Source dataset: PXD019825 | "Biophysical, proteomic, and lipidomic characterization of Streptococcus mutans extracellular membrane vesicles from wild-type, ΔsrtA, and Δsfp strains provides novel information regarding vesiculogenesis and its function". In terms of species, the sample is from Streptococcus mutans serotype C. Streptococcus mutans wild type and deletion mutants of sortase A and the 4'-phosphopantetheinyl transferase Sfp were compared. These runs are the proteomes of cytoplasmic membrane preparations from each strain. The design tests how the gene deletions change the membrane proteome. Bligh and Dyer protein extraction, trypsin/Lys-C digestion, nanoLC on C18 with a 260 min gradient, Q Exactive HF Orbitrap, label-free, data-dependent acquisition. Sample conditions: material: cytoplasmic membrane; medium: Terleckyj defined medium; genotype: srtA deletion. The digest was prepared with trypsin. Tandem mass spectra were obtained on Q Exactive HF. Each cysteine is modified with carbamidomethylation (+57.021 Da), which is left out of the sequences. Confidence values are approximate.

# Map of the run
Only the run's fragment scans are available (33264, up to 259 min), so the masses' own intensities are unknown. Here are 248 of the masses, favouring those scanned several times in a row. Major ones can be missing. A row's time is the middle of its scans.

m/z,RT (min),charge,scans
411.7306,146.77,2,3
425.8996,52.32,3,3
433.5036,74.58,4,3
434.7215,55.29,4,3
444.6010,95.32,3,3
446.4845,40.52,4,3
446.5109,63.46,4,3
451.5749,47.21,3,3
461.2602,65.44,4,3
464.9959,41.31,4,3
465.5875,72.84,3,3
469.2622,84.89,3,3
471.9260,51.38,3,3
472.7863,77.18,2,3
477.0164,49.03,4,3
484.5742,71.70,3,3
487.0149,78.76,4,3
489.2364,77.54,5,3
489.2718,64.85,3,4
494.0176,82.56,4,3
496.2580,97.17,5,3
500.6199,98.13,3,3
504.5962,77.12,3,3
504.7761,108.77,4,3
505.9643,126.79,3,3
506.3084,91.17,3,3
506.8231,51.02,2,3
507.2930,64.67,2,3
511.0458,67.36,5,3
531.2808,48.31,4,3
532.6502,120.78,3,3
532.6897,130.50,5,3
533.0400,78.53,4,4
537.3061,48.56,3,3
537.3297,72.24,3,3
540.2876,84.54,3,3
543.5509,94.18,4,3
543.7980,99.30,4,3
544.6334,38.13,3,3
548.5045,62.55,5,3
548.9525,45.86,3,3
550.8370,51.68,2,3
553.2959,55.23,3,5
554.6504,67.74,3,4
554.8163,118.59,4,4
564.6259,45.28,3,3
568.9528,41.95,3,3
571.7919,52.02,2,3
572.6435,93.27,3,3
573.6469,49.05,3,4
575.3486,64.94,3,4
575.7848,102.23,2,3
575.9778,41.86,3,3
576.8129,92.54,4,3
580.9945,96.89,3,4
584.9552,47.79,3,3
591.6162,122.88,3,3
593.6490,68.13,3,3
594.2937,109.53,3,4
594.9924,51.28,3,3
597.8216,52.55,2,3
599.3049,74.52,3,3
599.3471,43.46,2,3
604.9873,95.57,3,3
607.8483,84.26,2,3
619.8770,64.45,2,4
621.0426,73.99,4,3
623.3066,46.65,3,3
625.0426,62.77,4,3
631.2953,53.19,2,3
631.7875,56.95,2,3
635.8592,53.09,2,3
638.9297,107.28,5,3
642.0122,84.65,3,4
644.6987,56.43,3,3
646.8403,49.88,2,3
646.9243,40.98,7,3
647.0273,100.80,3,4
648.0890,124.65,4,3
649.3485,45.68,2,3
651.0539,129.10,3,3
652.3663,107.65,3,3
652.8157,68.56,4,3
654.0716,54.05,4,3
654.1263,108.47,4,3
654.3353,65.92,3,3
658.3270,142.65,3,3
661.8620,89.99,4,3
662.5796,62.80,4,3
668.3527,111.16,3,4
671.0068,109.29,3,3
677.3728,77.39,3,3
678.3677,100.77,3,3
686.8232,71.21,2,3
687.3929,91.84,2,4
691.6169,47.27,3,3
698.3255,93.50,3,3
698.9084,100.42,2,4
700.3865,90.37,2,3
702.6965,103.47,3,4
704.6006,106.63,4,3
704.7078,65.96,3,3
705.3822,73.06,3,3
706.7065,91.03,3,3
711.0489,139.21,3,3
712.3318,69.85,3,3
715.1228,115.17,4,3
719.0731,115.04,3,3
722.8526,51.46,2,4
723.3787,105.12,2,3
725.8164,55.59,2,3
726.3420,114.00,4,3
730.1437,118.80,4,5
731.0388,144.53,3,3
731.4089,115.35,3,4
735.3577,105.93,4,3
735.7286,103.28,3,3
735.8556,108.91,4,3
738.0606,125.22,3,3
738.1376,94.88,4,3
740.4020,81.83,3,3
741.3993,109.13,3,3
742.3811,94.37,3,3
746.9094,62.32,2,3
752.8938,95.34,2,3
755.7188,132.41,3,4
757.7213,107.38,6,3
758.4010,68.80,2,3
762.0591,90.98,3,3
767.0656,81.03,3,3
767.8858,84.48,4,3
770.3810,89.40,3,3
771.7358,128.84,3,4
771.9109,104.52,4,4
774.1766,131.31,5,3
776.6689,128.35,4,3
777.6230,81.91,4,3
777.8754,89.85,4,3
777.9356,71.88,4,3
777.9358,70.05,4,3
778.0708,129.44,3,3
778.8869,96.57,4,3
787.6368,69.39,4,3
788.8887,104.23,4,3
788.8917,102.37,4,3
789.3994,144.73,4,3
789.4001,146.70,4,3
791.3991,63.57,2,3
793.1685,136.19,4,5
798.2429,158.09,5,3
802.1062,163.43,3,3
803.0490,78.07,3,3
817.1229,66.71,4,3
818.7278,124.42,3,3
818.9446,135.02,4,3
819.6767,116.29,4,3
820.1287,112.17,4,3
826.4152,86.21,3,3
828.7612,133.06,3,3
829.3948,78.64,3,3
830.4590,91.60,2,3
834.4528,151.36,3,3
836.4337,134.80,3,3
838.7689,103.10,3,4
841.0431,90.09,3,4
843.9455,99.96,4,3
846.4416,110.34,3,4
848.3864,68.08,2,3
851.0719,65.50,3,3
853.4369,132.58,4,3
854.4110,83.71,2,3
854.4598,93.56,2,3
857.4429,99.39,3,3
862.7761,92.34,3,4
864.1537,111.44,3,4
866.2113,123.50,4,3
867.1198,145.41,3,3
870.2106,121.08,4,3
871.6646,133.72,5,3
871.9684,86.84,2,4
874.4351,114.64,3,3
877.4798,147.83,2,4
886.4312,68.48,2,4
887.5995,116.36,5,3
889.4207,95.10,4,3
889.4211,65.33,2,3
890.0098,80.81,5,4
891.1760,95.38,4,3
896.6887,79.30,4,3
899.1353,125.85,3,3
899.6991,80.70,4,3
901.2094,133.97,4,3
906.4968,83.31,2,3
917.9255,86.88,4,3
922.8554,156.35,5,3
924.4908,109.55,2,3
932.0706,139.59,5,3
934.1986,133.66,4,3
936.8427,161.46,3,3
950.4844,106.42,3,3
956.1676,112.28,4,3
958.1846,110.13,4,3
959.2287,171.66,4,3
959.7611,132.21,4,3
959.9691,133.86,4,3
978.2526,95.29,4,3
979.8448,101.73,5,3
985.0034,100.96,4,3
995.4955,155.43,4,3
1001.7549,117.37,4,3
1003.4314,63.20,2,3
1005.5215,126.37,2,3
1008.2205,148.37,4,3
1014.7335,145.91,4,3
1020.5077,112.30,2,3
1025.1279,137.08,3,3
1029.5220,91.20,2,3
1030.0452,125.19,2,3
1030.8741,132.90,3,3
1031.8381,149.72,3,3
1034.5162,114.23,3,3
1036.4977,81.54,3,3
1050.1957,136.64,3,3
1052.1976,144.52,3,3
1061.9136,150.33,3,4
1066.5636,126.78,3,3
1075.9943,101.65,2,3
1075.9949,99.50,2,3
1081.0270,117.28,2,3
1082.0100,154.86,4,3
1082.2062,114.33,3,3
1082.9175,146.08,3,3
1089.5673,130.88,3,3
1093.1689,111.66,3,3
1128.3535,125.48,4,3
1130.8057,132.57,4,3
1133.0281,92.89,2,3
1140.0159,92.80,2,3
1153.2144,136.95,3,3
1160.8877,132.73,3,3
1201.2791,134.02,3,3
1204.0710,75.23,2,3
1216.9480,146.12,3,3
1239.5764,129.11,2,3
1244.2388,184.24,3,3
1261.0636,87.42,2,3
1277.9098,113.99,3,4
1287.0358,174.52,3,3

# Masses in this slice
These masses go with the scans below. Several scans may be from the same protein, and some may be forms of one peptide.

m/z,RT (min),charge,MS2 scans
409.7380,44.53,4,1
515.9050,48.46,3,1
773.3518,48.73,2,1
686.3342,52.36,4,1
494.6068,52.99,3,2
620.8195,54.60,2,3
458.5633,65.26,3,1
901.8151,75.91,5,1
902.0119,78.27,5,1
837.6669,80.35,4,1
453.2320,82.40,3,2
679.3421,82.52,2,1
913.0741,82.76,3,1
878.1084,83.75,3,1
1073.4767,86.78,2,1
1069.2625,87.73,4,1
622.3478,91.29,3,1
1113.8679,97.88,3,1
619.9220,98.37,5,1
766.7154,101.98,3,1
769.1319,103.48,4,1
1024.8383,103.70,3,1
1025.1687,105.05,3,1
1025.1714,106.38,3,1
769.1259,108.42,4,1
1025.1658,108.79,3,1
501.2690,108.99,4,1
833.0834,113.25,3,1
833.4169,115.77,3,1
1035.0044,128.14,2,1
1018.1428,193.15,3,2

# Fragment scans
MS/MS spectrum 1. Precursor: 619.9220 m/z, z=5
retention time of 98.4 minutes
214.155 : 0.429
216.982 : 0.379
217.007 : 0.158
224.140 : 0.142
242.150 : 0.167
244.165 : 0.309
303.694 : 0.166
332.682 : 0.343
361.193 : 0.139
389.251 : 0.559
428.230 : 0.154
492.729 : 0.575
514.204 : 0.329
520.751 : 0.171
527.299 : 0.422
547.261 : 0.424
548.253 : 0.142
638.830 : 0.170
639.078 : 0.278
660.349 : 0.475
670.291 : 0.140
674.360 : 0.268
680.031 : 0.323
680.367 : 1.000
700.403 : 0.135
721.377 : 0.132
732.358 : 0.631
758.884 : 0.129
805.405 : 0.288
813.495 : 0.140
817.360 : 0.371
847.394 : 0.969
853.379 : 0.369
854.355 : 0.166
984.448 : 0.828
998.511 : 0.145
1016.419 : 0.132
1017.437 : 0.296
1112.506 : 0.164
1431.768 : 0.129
Fragment ions: y3 = 389.25 | y6 = 732.36 | y7 = 847.39 | y8 = 984.45 | y8++ = 492.73 | y9 = 1112.51 | y17+++ = 680.03 | y21+++ = 805.41 | b2 = 242.15 | b2-H2O = 224.14 | b4-H2O = 428.23 | b5-H2O = 527.30 | b6-H2O++ = 332.68 | b7-H2O = 721.38 | b7-H2O++ = 361.19 | b10-H2O++ = 520.75 | a2 = 214.16
Candidate sequences: {"QIFGVHGFGDFRVPSLILQHDNNDLTR": "fairly confident"}

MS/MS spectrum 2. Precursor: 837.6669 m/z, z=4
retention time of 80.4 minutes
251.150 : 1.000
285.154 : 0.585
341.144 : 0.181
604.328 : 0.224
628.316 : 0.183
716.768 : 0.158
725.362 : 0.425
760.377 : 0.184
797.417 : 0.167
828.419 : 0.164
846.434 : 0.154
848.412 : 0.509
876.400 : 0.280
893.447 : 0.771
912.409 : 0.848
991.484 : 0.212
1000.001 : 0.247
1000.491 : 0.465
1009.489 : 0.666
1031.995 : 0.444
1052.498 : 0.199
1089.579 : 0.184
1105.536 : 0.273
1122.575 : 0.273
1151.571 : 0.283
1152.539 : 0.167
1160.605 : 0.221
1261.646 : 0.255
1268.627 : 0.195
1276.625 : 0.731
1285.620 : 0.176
Fragment ions: y7 = 912.41 | y11 = 1268.63 | y16++ = 876.40 | y19++ = 1032.00 | b8 = 846.43 | b9 = 1009.49 | b10 = 1122.58 | y7-CH4SO = 848.41 | y10-NH3 = 1152.54 | y19-CH4SO++ = 1000.00 | b8-H2O = 828.42 | b9-H2O = 991.48 | b10-NH3 = 1105.54
Candidate sequences: {"LPIQYGSSYLYPTISMGAHVSAVPNHQM[+15.9949]NR": "tentative"}
Further peaks fit a co-eluting peptide: GINLDENSIIDTQIK (2+), giving b3 = 285.15 | y5 = 604.33 | y10 = 1160.61 | b12 = 1285.62

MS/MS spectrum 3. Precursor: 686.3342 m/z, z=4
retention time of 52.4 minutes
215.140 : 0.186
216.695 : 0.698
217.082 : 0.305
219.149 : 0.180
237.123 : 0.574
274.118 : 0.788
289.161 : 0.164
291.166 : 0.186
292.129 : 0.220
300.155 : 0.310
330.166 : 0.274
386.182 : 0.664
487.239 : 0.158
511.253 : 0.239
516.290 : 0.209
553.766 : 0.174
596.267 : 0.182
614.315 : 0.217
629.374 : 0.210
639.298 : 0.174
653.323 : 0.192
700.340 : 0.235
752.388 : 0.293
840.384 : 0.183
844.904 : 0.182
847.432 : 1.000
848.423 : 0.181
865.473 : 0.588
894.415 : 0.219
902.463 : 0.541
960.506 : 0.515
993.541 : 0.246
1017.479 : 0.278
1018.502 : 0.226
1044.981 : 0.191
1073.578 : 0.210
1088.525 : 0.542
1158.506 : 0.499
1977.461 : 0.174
Fragment ions: y2 = 289.16 | y4 = 516.29 | y5 = 629.37 | y8 = 902.46 | y9 = 1017.48 | y10 = 1088.53 | y14++ = 844.90 | y15++ = 894.42 | b3 = 292.13 | b3-H2O = 274.12 | internal GEL = 300.16 | internal FVTY = 511.25
Candidate sequences: {"GSFVTYNGKVHYYHADSGELQVNR as its M+1 isotope": "leaning", "GSFVTYN[+0.9840]GKVHYYHADSGELQVNR": "doubtful"}
Deamidation and a 13C precursor both add about 1 Da.

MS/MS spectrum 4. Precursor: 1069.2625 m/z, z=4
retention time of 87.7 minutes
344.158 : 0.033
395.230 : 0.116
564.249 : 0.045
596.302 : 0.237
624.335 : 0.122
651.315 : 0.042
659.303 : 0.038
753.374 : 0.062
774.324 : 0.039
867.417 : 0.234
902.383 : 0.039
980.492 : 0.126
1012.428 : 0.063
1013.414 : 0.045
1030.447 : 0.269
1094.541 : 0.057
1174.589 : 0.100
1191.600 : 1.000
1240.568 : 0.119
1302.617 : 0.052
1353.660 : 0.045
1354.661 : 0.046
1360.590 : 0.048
Fragment ions: y3 = 395.23 | y5 = 624.34 | y6 = 753.37 | y7 = 867.42 | y8 = 980.49 | y9 = 1094.54 | y10 = 1191.60 | y10++ = 596.30 | b4 = 344.16 | b7 = 659.30 | b8 = 774.32 | b9 = 902.38 | b10 = 1030.45 | b12 = 1240.57 | b13 = 1353.66 | y10-NH3 = 1174.59 | y11-NH3 = 1302.62 | y11-H2O++ = 651.32 | b10-H2O = 1012.43 | b10-NH3 = 1013.41 | b13 isotope = 1354.66
Candidate sequences: {"AGQSTVDDQQPLIIEAADETKVNESADEQPNLNETQTFK": "fairly confident"}

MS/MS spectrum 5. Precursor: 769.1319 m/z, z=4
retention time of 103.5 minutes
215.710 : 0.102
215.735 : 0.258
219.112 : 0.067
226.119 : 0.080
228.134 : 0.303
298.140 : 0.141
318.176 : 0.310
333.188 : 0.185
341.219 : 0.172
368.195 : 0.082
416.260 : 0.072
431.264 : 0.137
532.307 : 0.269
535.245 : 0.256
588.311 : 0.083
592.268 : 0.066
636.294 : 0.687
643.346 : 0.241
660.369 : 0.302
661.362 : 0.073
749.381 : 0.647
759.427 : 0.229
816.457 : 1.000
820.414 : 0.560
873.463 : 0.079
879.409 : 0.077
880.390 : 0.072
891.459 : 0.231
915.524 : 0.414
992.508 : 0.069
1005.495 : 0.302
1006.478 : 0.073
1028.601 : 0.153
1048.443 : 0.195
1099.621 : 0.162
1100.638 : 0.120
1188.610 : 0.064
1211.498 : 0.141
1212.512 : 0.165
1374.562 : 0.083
Fragment ions: y3 = 318.18 | y4 = 431.26 | y5 = 532.31 | y6 = 660.37 | y7 = 759.43 | y8 = 816.46 | y9 = 915.52 | y10 = 1028.60 | b2 = 219.11 | b9 = 1048.44 | b10 = 1211.50 | b11 = 1374.56 | y6-NH3 = 643.35 | internal LN = 228.13 | internal ALVG = 341.22
Candidate sequences: {"FANDKNGDWYYLNSDGIALVGVQTINGK as its M+1 isotope": "fairly confident", "FANDKNGDWYYLN[+0.9840]SDGIALVGVQTINGK": "doubtful"}
Deamidation and a 13C precursor both add about 1 Da.

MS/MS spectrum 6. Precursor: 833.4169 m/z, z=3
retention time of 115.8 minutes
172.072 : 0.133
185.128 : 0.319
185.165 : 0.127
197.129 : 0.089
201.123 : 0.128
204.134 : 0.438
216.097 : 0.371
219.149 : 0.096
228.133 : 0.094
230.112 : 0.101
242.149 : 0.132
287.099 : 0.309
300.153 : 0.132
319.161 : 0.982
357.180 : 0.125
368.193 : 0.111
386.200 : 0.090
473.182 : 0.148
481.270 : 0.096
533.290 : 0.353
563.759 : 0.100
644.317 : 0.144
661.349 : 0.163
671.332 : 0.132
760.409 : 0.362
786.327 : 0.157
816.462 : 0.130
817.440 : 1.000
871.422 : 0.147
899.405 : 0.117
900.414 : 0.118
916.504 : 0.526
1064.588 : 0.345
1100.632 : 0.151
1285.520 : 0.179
Fragment ions: y2 = 204.13 | y3 = 319.16 | y5 = 533.29 | y6 = 661.35 | y7 = 760.41 | y8 = 817.44 | y9 = 916.50 | y11 = 1100.63 | b2 = 172.07 | b3 = 287.10 | b4 = 473.18 | b11 = 1285.52 | y6-NH3 = 644.32 | internal IA = 185.13 | internal LN = 228.13 | internal QT = 230.11 | internal GIA = 242.15 | internal GVQT = 386.20
Candidate sequences: {"NGDWYYLNSDGIALVGVQTIN[+0.9840]GK": "confident"}

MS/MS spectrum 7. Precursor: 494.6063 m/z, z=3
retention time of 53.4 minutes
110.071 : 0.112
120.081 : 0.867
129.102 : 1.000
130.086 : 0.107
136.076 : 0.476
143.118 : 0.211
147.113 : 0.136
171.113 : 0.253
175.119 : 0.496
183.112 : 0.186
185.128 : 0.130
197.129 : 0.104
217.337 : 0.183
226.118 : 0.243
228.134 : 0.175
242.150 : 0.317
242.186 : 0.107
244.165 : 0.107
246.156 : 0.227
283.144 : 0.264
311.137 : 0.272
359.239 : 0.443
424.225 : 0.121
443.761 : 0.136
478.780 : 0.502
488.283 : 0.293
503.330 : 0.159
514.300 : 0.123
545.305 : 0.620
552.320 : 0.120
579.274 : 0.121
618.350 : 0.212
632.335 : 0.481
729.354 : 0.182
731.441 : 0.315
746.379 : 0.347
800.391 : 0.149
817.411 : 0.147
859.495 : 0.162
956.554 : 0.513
Fragment ions: y1 = 175.12 | y2 = 246.16 | y3 = 359.24 | y4 = 488.28 | y5 = 545.31 | y6 = 632.34 | y7 = 746.38 | y8 = 817.41 | b2 = 242.19 | b4 = 552.32 | y7-NH3 = 729.35 | y8-NH3 = 800.39 | internal LA = 185.13 | internal YF-CO = 283.14 | internal YF = 311.14 | internal YFL = 424.23 | immonium F = 120.08 | immonium Y = 136.08
Candidate sequences: {"LKYFLANSGELAR": "confident"}
Further peaks fit a co-eluting peptide: GGVGLAAPQLDISKR (3+), giving y4 = 503.33 | y6 = 731.44 | y7 = 859.50 | y8 = 956.55

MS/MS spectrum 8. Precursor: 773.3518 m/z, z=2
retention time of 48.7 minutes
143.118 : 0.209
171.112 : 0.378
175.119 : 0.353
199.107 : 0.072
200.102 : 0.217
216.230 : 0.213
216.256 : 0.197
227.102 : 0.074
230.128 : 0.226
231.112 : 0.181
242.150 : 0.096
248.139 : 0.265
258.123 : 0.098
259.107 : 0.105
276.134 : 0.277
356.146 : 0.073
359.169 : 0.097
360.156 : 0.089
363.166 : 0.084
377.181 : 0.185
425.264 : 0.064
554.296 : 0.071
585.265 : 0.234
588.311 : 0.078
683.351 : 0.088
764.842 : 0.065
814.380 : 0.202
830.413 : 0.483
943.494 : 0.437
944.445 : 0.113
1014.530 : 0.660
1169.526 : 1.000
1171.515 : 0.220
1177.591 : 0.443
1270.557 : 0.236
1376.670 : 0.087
Fragment ions: y1 = 175.12 | y3 = 425.26 | y4 = 554.30 | y5 = 683.35 | y6 = 814.38 | y9 = 1169.53 | y9++ = 585.27 | y10 = 1270.56 | b2 = 276.13 | b3 = 377.18 | b2-H2O = 258.12 | b2-NH3 = 259.11 | b3-H2O = 359.17 | b3-NH3 = 360.16 | a2 = 248.14 | prec-NH3++ = 764.84 | internal TP-CO = 171.11 | internal TP = 199.11 | internal PE = 227.10 | internal PEE = 356.15
Candidate sequences: {"QFTPEEMEELHR": "confident"}

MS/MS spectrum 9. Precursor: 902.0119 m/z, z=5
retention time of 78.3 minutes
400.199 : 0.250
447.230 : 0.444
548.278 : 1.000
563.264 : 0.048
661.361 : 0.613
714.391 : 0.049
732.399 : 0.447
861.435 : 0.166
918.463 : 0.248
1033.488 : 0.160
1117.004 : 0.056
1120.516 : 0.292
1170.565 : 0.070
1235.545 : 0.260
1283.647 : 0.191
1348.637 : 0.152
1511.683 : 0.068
Fragment ions: y4 = 447.23 | y5 = 548.28 | y6 = 661.36 | y7 = 732.40 | y8 = 861.44 | y9 = 918.46 | y10 = 1033.49 | y11 = 1120.52 | y12 = 1235.55 | y13 = 1348.64 | y14 = 1511.68 | b3 = 400.20 | b4 = 563.26 | y7-H2O = 714.39
Candidate sequences: {"VHYYHADSGELQVNRFEADKDGNWYYLDSN[+0.9840]GEALTGSQR": "fairly confident"}

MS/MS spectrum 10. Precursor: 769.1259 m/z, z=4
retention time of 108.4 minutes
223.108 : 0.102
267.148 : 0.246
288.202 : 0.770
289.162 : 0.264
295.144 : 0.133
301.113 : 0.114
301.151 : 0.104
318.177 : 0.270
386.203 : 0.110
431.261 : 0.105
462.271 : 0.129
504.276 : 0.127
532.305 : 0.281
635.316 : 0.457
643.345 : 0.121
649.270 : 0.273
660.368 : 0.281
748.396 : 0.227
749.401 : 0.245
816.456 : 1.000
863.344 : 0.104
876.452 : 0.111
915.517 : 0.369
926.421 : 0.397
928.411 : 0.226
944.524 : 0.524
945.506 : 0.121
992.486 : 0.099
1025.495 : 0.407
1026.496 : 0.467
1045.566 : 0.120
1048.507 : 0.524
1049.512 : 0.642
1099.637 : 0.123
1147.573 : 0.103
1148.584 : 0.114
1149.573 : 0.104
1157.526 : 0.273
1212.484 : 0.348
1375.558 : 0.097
Fragment ions: y3 = 318.18 | y4 = 431.26 | y5 = 532.31 | y6 = 660.37 | y8 = 816.46 | y9 = 915.52 | y11 = 1099.64 | b8 = 863.34 | b10 = 1212.48 | b11 = 1375.56 | y3-NH3 = 301.15 | y6-NH3 = 643.35 | internal AND = 301.11 | internal GVQT = 386.20
Candidate sequences: {"FANDKN[+0.9840]GDWYYLNSDGIALVGVQTINGK": "leaning", "FAN[+0.9840]DKNGDWYYLNSDGIALVGVQTINGK": "doubtful"}
Localization is not certain.

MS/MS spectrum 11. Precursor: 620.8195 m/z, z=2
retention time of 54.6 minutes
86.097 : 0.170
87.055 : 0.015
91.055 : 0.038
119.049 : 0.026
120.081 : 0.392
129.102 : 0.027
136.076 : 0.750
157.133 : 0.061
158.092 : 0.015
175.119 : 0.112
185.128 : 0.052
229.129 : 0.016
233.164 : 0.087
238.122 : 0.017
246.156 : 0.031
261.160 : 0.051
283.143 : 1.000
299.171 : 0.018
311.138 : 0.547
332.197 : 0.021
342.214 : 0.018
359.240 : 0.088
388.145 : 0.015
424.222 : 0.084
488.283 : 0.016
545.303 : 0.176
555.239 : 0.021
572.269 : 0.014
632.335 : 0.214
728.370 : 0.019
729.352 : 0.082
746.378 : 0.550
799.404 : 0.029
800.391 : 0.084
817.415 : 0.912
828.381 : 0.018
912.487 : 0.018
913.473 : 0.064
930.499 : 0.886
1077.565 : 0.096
Compared with scan 7, the neutral mass is about 241.17 Da lighter. The peaks in common include scan 7's y1, y2, y3, y4, y5, y6, y7 and y8. Moved by the same mass: that scan's b4 to 311.14 (b2 here).
Fragment ions: y1 = 175.12 | y2 = 246.16 | y3 = 359.24 | y4 = 488.28 | y5 = 545.30 | y6 = 632.34 | y7 = 746.38 | y8 = 817.42 | y9 = 930.50 | y10 = 1077.57 | b2 = 311.14 | b3 = 424.22 | y1-NH3 = 158.09 | y2-NH3 = 229.13 | y3-NH3 = 342.21 | y7-H2O = 728.37 | y7-NH3 = 729.35 | y8-H2O = 799.40 | y8-NH3 = 800.39 | y9-H2O = 912.49 | y9-NH3 = 913.47 | a2 = 283.14 | internal LA-CO = 157.13 | internal LA = 185.13 | internal FL-CO = 233.16 | internal FL = 261.16 | internal LAN = 299.17 | internal FLA = 332.20 | internal NSGE = 388.15 | immonium L/I = 86.10 | immonium N = 87.06 | immonium F = 120.08 | immonium Y = 136.08
Candidate sequences: {"YFLANSGELAR": "confident"}

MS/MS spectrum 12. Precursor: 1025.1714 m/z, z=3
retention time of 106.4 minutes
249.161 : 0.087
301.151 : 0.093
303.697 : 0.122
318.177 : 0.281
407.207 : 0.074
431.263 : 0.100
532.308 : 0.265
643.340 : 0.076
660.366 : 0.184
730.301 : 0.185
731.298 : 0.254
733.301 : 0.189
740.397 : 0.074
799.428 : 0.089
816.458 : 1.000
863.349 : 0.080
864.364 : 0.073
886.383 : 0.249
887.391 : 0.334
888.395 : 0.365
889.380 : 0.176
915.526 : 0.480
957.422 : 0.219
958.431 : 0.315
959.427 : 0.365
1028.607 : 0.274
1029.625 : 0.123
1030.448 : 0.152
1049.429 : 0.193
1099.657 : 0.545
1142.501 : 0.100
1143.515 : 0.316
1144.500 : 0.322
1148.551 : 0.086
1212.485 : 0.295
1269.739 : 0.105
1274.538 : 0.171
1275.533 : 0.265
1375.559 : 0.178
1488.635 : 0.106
Fragment ions: y3 = 318.18 | y4 = 431.26 | y5 = 532.31 | y6 = 660.37 | y8 = 816.46 | y9 = 915.53 | y10 = 1028.61 | y11 = 1099.66 | y13 = 1269.74 | b8 = 863.35 | b9 = 1049.43 | b10 = 1212.49 | b11 = 1375.56 | b12 = 1488.64 | y3-NH3 = 301.15 | y6-NH3 = 643.34 | y8-NH3 = 799.43 | b7-NH3 = 731.30
Candidate sequences: {"FANDKN[+0.9840]GDWYYLNSDGIALVGVQTINGK": "leaning", "FAN[+0.9840]DKNGDWYYLNSDGIALVGVQTINGK": "doubtful"}
Localization is not certain.

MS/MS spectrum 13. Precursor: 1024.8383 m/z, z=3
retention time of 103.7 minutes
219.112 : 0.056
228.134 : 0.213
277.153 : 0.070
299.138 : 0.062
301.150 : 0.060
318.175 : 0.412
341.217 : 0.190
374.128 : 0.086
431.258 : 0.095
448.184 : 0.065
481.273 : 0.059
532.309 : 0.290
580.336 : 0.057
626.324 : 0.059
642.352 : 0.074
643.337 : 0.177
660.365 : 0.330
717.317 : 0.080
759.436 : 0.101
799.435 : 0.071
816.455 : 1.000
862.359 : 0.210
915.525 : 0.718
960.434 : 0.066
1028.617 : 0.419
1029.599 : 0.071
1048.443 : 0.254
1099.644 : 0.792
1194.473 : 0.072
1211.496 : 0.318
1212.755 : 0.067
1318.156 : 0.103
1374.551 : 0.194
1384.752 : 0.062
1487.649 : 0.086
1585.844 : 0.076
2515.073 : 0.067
Fragment ions: y3 = 318.18 | y4 = 431.26 | y5 = 532.31 | y6 = 660.37 | y7 = 759.44 | y8 = 816.46 | y9 = 915.53 | y10 = 1028.62 | y11 = 1099.64 | y14 = 1384.75 | y16 = 1585.84 | b2 = 219.11 | b4 = 448.18 | b8 = 862.36 | b9 = 1048.44 | b10 = 1211.50 | b11 = 1374.55 | b12 = 1487.65 | y3-NH3 = 301.15 | y6-H2O = 642.35 | y6-NH3 = 643.34 | y8-NH3 = 799.44 | b10-NH3 = 1194.47 | internal LN = 228.13 | internal YL = 277.15 | internal ALVG = 341.22 | internal NSDG = 374.13
Candidate sequences: {"FANDKNGDWYYLNSDGIALVGVQTINGK": "confident"}

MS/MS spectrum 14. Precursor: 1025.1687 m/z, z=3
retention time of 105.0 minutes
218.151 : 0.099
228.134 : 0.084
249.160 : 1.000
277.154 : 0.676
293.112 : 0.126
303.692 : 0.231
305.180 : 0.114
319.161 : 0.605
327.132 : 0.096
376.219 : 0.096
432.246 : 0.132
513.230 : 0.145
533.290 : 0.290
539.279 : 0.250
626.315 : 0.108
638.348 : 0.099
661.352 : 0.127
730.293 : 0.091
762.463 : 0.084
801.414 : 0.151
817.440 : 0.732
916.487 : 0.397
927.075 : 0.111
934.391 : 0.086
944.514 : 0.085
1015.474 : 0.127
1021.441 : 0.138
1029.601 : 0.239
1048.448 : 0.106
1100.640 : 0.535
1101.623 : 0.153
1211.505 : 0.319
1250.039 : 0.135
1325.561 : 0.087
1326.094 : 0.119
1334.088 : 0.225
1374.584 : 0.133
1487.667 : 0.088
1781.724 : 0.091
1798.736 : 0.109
Against scan 13, this peptide measures about 0.99 Da heavier. The peaks in common include scan 13's b9, b10 and b12. Shifted by that mass: scan 13's y3 to 319.16, y4 to 432.25, y5 to 533.29, y6 to 661.35, y8 to 817.44.
Fragment ions: y3 = 319.16 | y4 = 432.25 | y5 = 533.29 | y6 = 661.35 | y8 = 817.44 | y10 = 1029.60 | y11 = 1100.64 | b9 = 1048.45 | b10 = 1211.51 | b11 = 1374.58 | b12 = 1487.67
Candidate sequences: {"FANDKNGDWYYLNSDGIALVGVQTIN[+0.9840]GK": "fairly confident"}

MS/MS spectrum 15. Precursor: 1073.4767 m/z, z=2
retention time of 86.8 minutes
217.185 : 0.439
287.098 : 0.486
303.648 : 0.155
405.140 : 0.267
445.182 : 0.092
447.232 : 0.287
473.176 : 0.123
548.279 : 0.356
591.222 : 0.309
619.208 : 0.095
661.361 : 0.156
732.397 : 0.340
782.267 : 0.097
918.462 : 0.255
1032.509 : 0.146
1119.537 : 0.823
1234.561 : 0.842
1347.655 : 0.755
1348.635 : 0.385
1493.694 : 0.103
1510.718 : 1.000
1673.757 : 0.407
Relative to scan 9, this peptide measures about 2360.08 Da lighter. Shared peaks include scan 9's y4, y5, y6, y7 and y9.
Fragment ions: y4 = 447.23 | y5 = 548.28 | y6 = 661.36 | y7 = 732.40 | y9 = 918.46 | y10 = 1032.51 | y11 = 1119.54 | y12 = 1234.56 | y13 = 1347.66 | y14 = 1510.72 | y15 = 1673.76 | b3 = 287.10 | b4 = 473.18 | y14-NH3 = 1493.69 | b5-NH3 = 619.21 | b6-NH3 = 782.27 | a4 = 445.18
Candidate sequences: {"DGNWYYLDSNGEALTGSQR": "confident"}

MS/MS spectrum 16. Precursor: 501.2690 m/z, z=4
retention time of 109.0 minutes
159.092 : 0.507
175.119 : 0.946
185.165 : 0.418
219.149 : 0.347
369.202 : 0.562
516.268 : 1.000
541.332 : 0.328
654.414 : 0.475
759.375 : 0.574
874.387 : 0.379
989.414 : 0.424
Fragment ions: y1 = 175.12 | y3 = 369.20 | y4 = 516.27 | y6 = 759.38 | y7 = 874.39 | y8 = 989.41 | b5 = 541.33 | b6 = 654.41 | immonium W = 159.09
Candidate sequences: {"KLGIELFVLDDGWFGHR": "confident"}

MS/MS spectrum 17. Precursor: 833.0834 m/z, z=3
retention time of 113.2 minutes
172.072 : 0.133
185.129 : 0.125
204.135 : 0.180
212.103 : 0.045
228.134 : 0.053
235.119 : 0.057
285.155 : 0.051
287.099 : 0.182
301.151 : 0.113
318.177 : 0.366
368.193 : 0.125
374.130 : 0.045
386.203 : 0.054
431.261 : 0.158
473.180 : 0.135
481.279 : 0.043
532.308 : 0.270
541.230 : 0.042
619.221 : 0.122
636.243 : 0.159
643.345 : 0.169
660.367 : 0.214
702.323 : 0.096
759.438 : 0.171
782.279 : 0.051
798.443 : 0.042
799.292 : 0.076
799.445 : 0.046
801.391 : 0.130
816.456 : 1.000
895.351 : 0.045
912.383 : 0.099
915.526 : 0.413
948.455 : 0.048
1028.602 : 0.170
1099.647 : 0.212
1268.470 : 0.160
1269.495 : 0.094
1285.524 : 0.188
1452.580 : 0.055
Against scan 6, the neutral mass is about 1.00 Da lighter. Recurring here: scan 6's b2, b3, b4, b11 and y2. Shifted by that mass: that scan's y8 to 816.46, y11 to 1099.65.
Fragment ions: y2 = 204.14 | y3 = 318.18 | y4 = 431.26 | y5 = 532.31 | y6 = 660.37 | y7 = 759.44 | y8 = 816.46 | y9 = 915.53 | y10 = 1028.60 | y11 = 1099.65 | b2 = 172.07 | b3 = 287.10 | b4 = 473.18 | b5 = 636.24 | b7 = 912.38 | b11 = 1285.52 | y3-NH3 = 301.15 | y6-NH3 = 643.35 | y8-H2O = 798.44 | b5-NH3 = 619.22 | b6-NH3 = 782.28 | internal IA = 185.13 | internal LN = 228.13 | internal GVQ = 285.16 | internal NSDG = 374.13 | internal GVQT = 386.20
Candidate sequences: {"NGDWYYLNSDGIALVGVQTINGK": "confident"}

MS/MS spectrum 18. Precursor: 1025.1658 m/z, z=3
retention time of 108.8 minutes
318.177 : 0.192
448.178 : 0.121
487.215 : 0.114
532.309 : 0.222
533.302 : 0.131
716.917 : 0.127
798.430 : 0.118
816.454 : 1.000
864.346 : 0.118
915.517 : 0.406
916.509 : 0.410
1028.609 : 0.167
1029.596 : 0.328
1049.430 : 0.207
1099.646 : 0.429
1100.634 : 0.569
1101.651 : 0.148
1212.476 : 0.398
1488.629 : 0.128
Against scan 13, this peptide measures about 0.98 Da heavier. The peaks in common include that scan's b4, y3, y5, y8, y9, y10 and y11. Moved by the same mass: scan 13's b9 to 1049.43, b10 to 1212.48, b12 to 1488.63.
Fragment ions: y3 = 318.18 | y5 = 532.31 | y8 = 816.45 | y9 = 915.52 | y10 = 1028.61 | y11 = 1099.65 | b4 = 448.18 | b9 = 1049.43 | b10 = 1212.48 | b12 = 1488.63
Candidate sequences: {"FANDKN[+0.9840]GDWYYLNSDGIALVGVQTINGK": "leaning", "FAN[+0.9840]DKNGDWYYLNSDGIALVGVQTINGK": "doubtful"}
Localization is not certain.

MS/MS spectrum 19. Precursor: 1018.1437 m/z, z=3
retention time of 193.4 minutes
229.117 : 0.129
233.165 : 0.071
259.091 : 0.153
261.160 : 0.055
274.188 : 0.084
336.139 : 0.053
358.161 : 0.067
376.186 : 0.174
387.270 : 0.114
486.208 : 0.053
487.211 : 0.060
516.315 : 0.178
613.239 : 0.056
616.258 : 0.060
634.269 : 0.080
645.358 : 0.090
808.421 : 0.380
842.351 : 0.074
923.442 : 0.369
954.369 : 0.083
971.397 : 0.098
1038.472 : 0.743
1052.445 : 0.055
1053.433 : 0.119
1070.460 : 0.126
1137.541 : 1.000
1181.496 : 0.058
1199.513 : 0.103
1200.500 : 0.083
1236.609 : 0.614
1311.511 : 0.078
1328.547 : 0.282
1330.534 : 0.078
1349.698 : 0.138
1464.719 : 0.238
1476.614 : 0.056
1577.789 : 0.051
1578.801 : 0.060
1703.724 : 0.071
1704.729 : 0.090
Fragment ions: y2 = 274.19 | y3 = 387.27 | y4 = 516.32 | y5 = 645.36 | y6 = 808.42 | y7 = 923.44 | y8 = 1038.47 | y9 = 1137.54 | y10 = 1236.61 | y11 = 1349.70 | y12 = 1464.72 | y13 = 1577.79 | b3 = 336.14 | b5 = 613.24 | b7 = 842.35 | b8 = 971.40 | b9 = 1070.46 | b10 = 1199.51 | b11 = 1328.55 | b14 = 1703.72 | b8-NH3 = 954.37 | b9-H2O = 1052.45 | b9-NH3 = 1053.43 | b10-H2O = 1181.50 | b11-NH3 = 1311.51 | internal EV = 229.12 | internal FL-CO = 233.17 | internal EE = 259.09 | internal FL = 261.16 | internal EVE = 358.16 | internal FLD = 376.19 | y13 isotope = 1578.80 | b14 isotope = 1704.73
Candidate sequences: {"MFGYNTQEVEEFLDIVVDDYEELVR": "confident"}

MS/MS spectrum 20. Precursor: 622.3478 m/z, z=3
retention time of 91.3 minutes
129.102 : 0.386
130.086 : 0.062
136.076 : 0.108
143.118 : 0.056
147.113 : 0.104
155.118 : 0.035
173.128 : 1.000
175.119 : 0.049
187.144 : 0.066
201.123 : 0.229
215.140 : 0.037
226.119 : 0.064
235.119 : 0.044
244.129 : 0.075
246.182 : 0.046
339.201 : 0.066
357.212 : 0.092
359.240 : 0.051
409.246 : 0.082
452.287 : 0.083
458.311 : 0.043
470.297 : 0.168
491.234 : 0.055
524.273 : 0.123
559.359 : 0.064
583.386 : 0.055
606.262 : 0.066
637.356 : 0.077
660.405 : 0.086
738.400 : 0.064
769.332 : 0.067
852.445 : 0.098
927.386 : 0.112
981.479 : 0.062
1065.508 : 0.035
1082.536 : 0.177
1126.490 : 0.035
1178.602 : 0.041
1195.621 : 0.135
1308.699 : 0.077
Fragment ions: y1 = 147.11 | y2 = 246.18 | y3 = 409.25 | y4 = 524.27 | y5 = 637.36 | y6 = 738.40 | y7 = 852.45 | y8 = 981.48 | y9 = 1082.54 | y10 = 1195.62 | y11 = 1308.70 | b2 = 201.12 | y1-H2O = 129.10 | y1-NH3 = 130.09 | y9-NH3 = 1065.51 | y10-NH3 = 1178.60 | a2 = 173.13 | internal LT-CO = 187.14 | internal LT = 215.14 | internal DK = 244.13 | internal LDK = 357.21 | internal LDKL = 470.30 | immonium Y = 136.08
Candidate sequences: {"TVLDKLLTENTIDYVK": "confident"}
Further peaks fit a co-eluting peptide: SKPHVNIGTIGHVDHGKTTLTAAITTVLAR (5+), giving y1 = 175.12 | y3 = 359.24 | y4 = 458.31 | y5 = 559.36 | y6 = 660.41

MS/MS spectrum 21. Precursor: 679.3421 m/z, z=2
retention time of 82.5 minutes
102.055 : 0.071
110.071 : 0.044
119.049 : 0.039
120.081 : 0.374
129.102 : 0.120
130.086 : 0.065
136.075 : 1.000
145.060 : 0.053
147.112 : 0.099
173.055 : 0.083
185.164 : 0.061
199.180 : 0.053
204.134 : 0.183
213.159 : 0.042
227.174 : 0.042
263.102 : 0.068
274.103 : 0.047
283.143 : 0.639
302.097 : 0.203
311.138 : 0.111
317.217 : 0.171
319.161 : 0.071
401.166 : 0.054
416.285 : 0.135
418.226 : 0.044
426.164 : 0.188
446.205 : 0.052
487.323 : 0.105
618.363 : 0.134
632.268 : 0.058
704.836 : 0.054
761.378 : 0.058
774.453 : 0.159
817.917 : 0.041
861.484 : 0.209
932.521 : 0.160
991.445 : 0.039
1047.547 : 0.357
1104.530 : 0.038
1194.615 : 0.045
Fragment ions: y1 = 147.11 | y3 = 317.22 | y4 = 416.29 | y5 = 487.32 | y6 = 618.36 | y8 = 774.45 | y9 = 861.48 | y10 = 932.52 | y11 = 1047.55 | y12 = 1194.62 | b2 = 311.14 | b3 = 426.16 | y1-H2O = 129.10 | y1-NH3 = 130.09 | a2 = 283.14 | internal SG = 145.06 | internal FD = 263.10 | internal DAS = 274.10 | immonium F = 120.08 | immonium Y = 136.08
Candidate sequences: {"YFDASGVMAVGLK": "confident"}

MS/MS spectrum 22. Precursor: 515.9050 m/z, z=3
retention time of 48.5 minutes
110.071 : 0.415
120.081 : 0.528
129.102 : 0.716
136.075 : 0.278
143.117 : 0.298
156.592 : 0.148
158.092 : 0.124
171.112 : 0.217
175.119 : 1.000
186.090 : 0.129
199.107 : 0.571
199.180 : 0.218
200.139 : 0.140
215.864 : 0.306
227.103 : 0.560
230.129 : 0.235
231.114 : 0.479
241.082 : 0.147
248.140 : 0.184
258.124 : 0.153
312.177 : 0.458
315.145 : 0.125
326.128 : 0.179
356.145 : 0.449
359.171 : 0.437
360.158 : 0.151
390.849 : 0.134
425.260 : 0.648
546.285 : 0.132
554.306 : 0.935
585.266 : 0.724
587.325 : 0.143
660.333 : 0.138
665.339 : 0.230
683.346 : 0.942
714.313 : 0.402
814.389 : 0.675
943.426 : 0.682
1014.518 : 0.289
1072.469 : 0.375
The same neutral mass as scan 8, at another charge and at about the same time. The peaks in common include that scan's y1, y3, y4, y5, y6 and y9++.
Fragment ions: y1 = 175.12 | y2 = 312.18 | y2++ = 156.59 | y3 = 425.26 | y4 = 554.31 | y5 = 683.35 | y6 = 814.39 | y7 = 943.43 | y8 = 1072.47 | y9++ = 585.27 | y1-NH3 = 158.09 | y5-H2O = 665.34 | b2-H2O = 258.12 | b3-H2O = 359.17 | b3-NH3 = 360.16 | b6-H2O = 714.31 | a2 = 248.14 | internal TP-CO = 171.11 | internal TP = 199.11 | internal PE = 227.10 | internal PEE = 356.15 | immonium H = 110.07 | immonium F = 120.08
Candidate sequences: {"QFTPEEMEELHR": "confident"}

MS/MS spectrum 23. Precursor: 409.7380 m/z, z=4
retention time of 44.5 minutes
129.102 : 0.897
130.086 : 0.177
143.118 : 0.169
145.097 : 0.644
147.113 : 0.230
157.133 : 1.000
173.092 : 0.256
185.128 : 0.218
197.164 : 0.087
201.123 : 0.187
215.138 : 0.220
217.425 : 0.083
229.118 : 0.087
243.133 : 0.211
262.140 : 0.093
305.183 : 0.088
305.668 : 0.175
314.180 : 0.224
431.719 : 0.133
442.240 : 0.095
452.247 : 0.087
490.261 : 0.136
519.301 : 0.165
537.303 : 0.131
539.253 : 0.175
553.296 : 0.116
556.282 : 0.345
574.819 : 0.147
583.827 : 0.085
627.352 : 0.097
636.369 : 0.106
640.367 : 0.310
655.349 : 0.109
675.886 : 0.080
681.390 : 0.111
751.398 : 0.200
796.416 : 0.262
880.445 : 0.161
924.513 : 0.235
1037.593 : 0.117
Fragment ions: y1 = 147.11 | y3 = 305.18 | y4 = 452.25 | y5 = 553.30 | y6 = 681.39 | y7 = 796.42 | y8 = 924.51 | y9 = 1037.59 | y9++ = 519.30 | y10++ = 583.83 | y11++ = 640.37 | y12++ = 675.89 | b2 = 185.13 | y1-H2O = 129.10 | y1-NH3 = 130.09 | y10-H2O++ = 574.82 | a2 = 157.13 | internal TA-CO = 145.10 | internal TA = 173.09 | internal IT = 215.14 | internal LE = 243.13
Candidate sequences: {"AITALEIKDKTFGTK": "confident"}

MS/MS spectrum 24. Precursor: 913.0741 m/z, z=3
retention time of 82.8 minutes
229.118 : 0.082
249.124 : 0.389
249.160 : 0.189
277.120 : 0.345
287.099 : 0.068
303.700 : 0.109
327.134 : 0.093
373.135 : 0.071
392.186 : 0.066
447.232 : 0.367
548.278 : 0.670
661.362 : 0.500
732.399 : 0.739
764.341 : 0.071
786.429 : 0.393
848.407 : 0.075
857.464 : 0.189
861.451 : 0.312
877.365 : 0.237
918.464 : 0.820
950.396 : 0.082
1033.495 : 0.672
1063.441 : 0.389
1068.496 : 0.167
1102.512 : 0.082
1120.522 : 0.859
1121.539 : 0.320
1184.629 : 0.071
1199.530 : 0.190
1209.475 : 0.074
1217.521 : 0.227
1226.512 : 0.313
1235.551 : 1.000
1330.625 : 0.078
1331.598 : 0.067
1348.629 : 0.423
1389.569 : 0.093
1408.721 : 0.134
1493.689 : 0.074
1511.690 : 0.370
Relative to scan 9, this peptide measures about 1768.82 Da lighter. Recurring here: that scan's y7, y8, y9, y10, y11, y12, y13 and y14.
Fragment ions: y4 = 447.23 | y5 = 548.28 | y6 = 661.36 | y7 = 732.40 | y8 = 861.45 | y9 = 918.46 | y10 = 1033.50 | y11 = 1120.52 | y12 = 1235.55 | y13 = 1348.63 | y14 = 1511.69 | b2 = 277.12 | b8 = 877.37 | b9 = 1063.44 | b10 = 1226.51 | b11 = 1389.57 | y11-H2O = 1102.51 | y12-H2O = 1217.52 | y13-H2O = 1330.63 | y13-NH3 = 1331.60 | y14-H2O = 1493.69 | b10-NH3 = 1209.48 | a2 = 249.12 | internal LD = 229.12 | internal DGN = 287.10 | internal YY = 327.13 | internal N[+0.9840]GEA = 373.14
Candidate sequences: {"FEADKDGNWYYLDSN[+0.9840]GEALTGSQR": "confident"}

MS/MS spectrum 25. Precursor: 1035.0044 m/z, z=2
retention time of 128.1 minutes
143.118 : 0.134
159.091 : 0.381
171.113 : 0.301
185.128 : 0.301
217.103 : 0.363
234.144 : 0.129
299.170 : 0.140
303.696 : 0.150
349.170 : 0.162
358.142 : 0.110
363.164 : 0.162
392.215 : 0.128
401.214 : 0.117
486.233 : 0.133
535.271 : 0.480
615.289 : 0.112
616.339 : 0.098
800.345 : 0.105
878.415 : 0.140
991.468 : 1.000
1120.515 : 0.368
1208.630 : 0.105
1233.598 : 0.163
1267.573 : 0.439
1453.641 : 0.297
Fragment ions: y2 = 234.14 | y3 = 349.17 | y5 = 535.27 | y9 = 991.47 | y10 = 1120.52 | y11 = 1267.57 | y12 = 1453.64 | b2 = 171.11 | b3 = 299.17 | b6 = 616.34 | b5-NH3 = 486.23 | a2 = 143.12 | internal PEM = 358.14 | immonium W = 159.09
Candidate sequences: {"GLQFGLWFEPEMVSVDSK": "confident"}

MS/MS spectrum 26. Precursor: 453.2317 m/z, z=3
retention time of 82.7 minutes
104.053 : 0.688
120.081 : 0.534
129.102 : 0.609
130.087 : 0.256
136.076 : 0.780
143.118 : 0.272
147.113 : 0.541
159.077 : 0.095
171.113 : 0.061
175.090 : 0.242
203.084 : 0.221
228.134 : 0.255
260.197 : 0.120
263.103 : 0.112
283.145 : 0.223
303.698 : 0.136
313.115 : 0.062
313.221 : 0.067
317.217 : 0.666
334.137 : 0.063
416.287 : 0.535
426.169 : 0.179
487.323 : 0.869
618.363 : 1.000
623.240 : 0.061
Same neutral mass as scan 21, in a different charge state and at about the same time. Shared peaks include scan 21's b3, y1, y3, y4, y5 and y6.
Fragment ions: y1 = 147.11 | y2 = 260.20 | y3 = 317.22 | y4 = 416.29 | y5 = 487.32 | y6 = 618.36 | b3 = 426.17 | y1-H2O = 129.10 | y1-NH3 = 130.09 | b6-H2O = 623.24 | a2 = 283.15 | internal AV-CO = 143.12 | internal AS = 159.08 | internal AV = 171.11 | internal MA-CO = 175.09 | internal MA = 203.08 | internal AVG = 228.13 | internal FD = 263.10 | internal FDA = 334.14 | immonium M = 104.05 | immonium F = 120.08 | immonium Y = 136.08
Candidate sequences: {"YFDASGVMAVGLK": "confident"}

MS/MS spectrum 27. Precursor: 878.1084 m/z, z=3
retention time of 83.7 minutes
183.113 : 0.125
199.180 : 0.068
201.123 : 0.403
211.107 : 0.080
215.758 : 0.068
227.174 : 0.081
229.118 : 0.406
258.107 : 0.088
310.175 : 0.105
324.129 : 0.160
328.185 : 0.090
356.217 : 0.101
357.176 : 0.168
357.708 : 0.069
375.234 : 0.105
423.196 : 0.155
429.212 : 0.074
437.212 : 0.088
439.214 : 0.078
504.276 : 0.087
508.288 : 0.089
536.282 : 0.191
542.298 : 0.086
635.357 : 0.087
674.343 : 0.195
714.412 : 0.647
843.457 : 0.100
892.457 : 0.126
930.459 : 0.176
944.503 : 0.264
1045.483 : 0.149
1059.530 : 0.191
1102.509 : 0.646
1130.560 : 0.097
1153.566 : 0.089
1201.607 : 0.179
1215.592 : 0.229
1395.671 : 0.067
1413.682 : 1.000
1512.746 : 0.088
Fragment ions: y3 = 375.23 | y4 = 504.28 | y6 = 714.41 | y6++ = 357.71 | y7 = 843.46 | y8 = 944.50 | y9 = 1059.53 | y10 = 1130.56 | y11 = 1201.61 | y13 = 1413.68 | y14 = 1512.75 | b2 = 229.12 | b3 = 328.19 | y13-H2O = 1395.67 | b2-H2O = 211.11 | b3-H2O = 310.18 | b4-H2O = 439.21 | a2 = 201.12 | internal EQ = 258.11 | internal GEH = 324.13 | internal VEQ = 357.18 | internal GEHV = 423.20 | internal LGEH = 437.21
Candidate sequences: {"EVVEQVLGEHVPDAADTEPIEVTR": "confident"}

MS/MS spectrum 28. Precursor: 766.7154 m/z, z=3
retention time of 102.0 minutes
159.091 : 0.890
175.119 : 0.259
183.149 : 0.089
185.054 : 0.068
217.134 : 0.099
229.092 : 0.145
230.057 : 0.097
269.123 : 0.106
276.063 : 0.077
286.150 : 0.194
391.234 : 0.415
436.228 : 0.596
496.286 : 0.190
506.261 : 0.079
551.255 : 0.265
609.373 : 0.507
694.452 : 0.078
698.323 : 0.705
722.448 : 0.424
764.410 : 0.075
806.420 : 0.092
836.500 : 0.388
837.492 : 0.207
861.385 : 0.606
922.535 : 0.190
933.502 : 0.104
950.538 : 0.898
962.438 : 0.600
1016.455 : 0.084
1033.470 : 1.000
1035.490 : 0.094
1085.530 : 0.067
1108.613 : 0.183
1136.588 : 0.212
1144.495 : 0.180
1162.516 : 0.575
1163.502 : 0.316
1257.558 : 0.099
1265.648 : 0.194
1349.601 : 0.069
Fragment ions: y1 = 175.12 | y3 = 436.23 | y4 = 551.26 | y5 = 698.32 | y6 = 861.39 | y7 = 962.44 | y8 = 1033.47 | y9 = 1162.52 | b2 = 286.15 | b4 = 496.29 | b5 = 609.37 | b6 = 722.45 | b7 = 836.50 | b8 = 950.54 | y9-H2O = 1144.50 | b2-NH3 = 269.12 | internal NN = 229.09 | immonium W = 159.09
Candidate sequences: {"ERPILINNWEATYFDFNR": "confident"}

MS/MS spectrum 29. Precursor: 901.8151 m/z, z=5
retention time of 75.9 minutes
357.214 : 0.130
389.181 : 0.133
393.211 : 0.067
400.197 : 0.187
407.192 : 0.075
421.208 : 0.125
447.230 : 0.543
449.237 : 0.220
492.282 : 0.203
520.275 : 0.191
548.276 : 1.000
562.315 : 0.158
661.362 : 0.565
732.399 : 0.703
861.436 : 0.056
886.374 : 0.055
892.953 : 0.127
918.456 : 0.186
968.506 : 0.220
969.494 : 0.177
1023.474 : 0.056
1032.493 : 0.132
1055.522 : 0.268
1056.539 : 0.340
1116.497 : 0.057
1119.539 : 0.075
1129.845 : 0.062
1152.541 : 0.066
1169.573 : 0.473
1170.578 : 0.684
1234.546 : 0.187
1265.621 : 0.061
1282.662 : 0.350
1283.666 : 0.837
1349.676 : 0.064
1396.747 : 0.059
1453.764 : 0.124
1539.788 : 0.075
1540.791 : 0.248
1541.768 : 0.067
Relative to scan 9, the neutral mass is about 0.98 Da lighter. Shared peaks include scan 9's b3, y4, y5, y6, y7, y8 and y9. Moved by the same mass: scan 9's y10 to 1032.49, y11 to 1119.54, y12 to 1234.55.
Fragment ions: y4 = 447.23 | y5 = 548.28 | y6 = 661.36 | y7 = 732.40 | y8 = 861.44 | y9 = 918.46 | y10 = 1032.49 | y11 = 1119.54 | y12 = 1234.55 | b3 = 400.20 | b7 = 886.37 | b17++ = 1023.47 | b19++ = 1116.50
Candidate sequences: {"VHYYHADSGELQVNRFEADKDGNWYYLDSNGEALTGSQR": "fairly confident"}
Further peaks fit a co-eluting peptide: VYSGILNSGSYVLNTSK (2+), giving b4 = 407.19 | y4 = 449.24 | b5 = 520.28 | y5 = 562.32 | y9 = 968.51 | y11 = 1169.57 | y12 = 1282.66 | y15 = 1539.79

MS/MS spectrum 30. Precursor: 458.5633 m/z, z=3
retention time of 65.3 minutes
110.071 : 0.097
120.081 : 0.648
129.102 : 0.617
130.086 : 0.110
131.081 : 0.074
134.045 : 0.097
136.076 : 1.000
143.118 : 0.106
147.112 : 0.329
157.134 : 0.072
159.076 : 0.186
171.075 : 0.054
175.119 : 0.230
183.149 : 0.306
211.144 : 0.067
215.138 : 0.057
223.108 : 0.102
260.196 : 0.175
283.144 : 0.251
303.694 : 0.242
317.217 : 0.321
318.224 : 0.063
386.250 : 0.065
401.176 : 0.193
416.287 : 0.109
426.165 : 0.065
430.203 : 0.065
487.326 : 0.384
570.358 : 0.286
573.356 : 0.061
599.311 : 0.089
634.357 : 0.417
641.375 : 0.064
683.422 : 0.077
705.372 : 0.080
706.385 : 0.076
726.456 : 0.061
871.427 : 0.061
Relative to scan 26, this peptide measures about 15.99 Da heavier. The peaks in common include scan 26's b3, y1, y2, y3, y4 and y5. Moved by the same mass: scan 26's y6 to 634.36.
Fragment ions: y1 = 147.11 | y2 = 260.20 | y3 = 317.22 | y4 = 416.29 | y5 = 487.33 | y6 = 634.36 | b3 = 426.17 | y1-H2O = 129.10 | y1-NH3 = 130.09 | y6-CH4SO = 570.36 | a2 = 283.14 | internal AS-CO = 131.08 | internal AS = 159.08 | immonium F = 120.08 | immonium Y = 136.08
Candidate sequences: {"YFDASGVM[+15.9949]AVGLK": "confident"}

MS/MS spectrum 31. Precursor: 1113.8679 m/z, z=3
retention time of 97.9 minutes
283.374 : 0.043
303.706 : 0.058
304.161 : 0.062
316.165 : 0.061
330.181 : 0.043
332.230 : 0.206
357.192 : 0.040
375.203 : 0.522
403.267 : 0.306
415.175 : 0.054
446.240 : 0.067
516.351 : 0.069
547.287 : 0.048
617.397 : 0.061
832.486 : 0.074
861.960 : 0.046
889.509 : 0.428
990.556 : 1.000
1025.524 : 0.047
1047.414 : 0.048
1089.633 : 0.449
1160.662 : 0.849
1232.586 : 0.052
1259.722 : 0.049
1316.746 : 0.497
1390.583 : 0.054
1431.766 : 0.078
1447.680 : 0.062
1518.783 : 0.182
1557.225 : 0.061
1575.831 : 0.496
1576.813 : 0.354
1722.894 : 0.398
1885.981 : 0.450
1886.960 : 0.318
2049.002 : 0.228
Fragment ions: y3 = 332.23 | y4 = 403.27 | y5 = 516.35 | y6 = 617.40 | y8 = 832.49 | y9 = 889.51 | y10 = 990.56 | y11 = 1089.63 | y12 = 1160.66 | y13 = 1259.72 | y14 = 1316.75 | y15 = 1431.77 | y16 = 1518.78 | y17 = 1575.83 | y18 = 1722.89 | y18++ = 861.96 | y19 = 1885.98 | y20 = 2049.00 | y27++ = 1447.68 | b3 = 375.20 | b4 = 446.24 | b5 = 547.29 | b3-H2O = 357.19 | internal NNW = 415.18
Candidate sequences: {"NIFATDSQNNWYYFGSDGVAVTGSQTIAGKK": "confident"}

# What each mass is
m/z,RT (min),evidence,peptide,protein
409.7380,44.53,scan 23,AITALEIKDKTFGTK,DivIVA domain-containing protein (A0AAX1K0I7)
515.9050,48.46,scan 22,QFTPEEMEELHR,DivIVA domain-containing protein (A0AAX1K0I7)
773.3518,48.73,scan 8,QFTPEEMEELHR,DivIVA domain-containing protein (A0AAX1K0I7)
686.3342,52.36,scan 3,GSFVTYNGKVHYYHADSGELQVNR as its M+1 isotope (uncertain),gtfD
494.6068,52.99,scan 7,LKYFLANSGELAR,gtfD
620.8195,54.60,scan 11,YFLANSGELAR,gtfD
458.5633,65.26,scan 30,YFDASGVM[+15.9949]AVGLK,gtfD
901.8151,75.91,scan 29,VHYYHADSGELQVNRFEADKDGNWYYLDSNGEALTGSQR,gtfD
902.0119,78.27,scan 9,VHYYHADSGELQVNRFEADKDGNWYYLDSN[+0.9840]GEALTGSQR,gtfD
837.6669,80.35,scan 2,LPIQYGSSYLYPTISMGAHVSAVPNHQM[+15.9949]NR (uncertain),"aga, if the peptide is right"
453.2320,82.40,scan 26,YFDASGVMAVGLK,gtfD
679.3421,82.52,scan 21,YFDASGVMAVGLK,gtfD
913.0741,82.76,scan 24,FEADKDGNWYYLDSN[+0.9840]GEALTGSQR,gtfD
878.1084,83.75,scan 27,EVVEQVLGEHVPDAADTEPIEVTR,DivIVA domain-containing protein (A0AAX1K0I7)
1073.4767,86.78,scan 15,DGNWYYLDSNGEALTGSQR,gtfD
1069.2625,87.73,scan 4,AGQSTVDDQQPLIIEAADETKVNESADEQPNLNETQTFK,DivIVA domain-containing protein (A0AAX1K0I7)
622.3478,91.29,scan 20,TVLDKLLTENTIDYVK,aga
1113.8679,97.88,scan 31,NIFATDSQNNWYYFGSDGVAVTGSQTIAGKK,gtfD
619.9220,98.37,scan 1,QIFGVHGFGDFRVPSLILQHDNNDLTR,aga
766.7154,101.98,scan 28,ERPILINNWEATYFDFNR,aga
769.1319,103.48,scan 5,FANDKNGDWYYLNSDGIALVGVQTINGK as its M+1 isotope,gtfD
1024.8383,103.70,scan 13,FANDKNGDWYYLNSDGIALVGVQTINGK,gtfD
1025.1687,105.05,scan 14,FANDKNGDWYYLNSDGIALVGVQTIN[+0.9840]GK,gtfD
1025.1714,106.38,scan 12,FANDKN[+0.9840]GDWYYLNSDGIALVGVQTINGK (site uncertain),gtfD
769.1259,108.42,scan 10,FANDKN[+0.9840]GDWYYLNSDGIALVGVQTINGK (site uncertain),gtfD
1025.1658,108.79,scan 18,FANDKN[+0.9840]GDWYYLNSDGIALVGVQTINGK (uncertain),"gtfD, if the peptide is right"
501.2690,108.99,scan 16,KLGIELFVLDDGWFGHR,aga
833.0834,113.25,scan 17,NGDWYYLNSDGIALVGVQTINGK,gtfD
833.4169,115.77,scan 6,NGDWYYLNSDGIALVGVQTIN[+0.9840]GK,gtfD
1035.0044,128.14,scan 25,GLQFGLWFEPEMVSVDSK,aga
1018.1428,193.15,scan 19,MFGYNTQEVEEFLDIVVDDYEELVR,DivIVA domain-containing protein (A0AAX1K0I7)

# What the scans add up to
- Scans 1, 16, 20, 25 and 28: 5 peptides of Alpha-galactosidase (aga, P27756). These scans cover residues 71-97, 322-339, 351-367, 399-416 and 455-470 of its 720 residues. Scan 2 may belong here too.
- Scans 3, 5, 6, 7, 9, 10, 11, 12, 13, 14, 15, 17, 21, 24, 26, 29, 30 and 31: 10 peptides of Glucosyltransferase-S (gtfD, P49331). These scans cover residues 1194-1206, 1249-1276, 1298-1341 and 1353-1400 of its 1462 residues. Scan 18 may belong here too.
- Scans 4, 8, 19, 22, 23 and 27: 5 peptides of DivIVA domain-containing protein (IGS65_005155, A0AAX1K0I7). These scans cover residues 2-41, 179-214 and 228-266 of its 271 residues.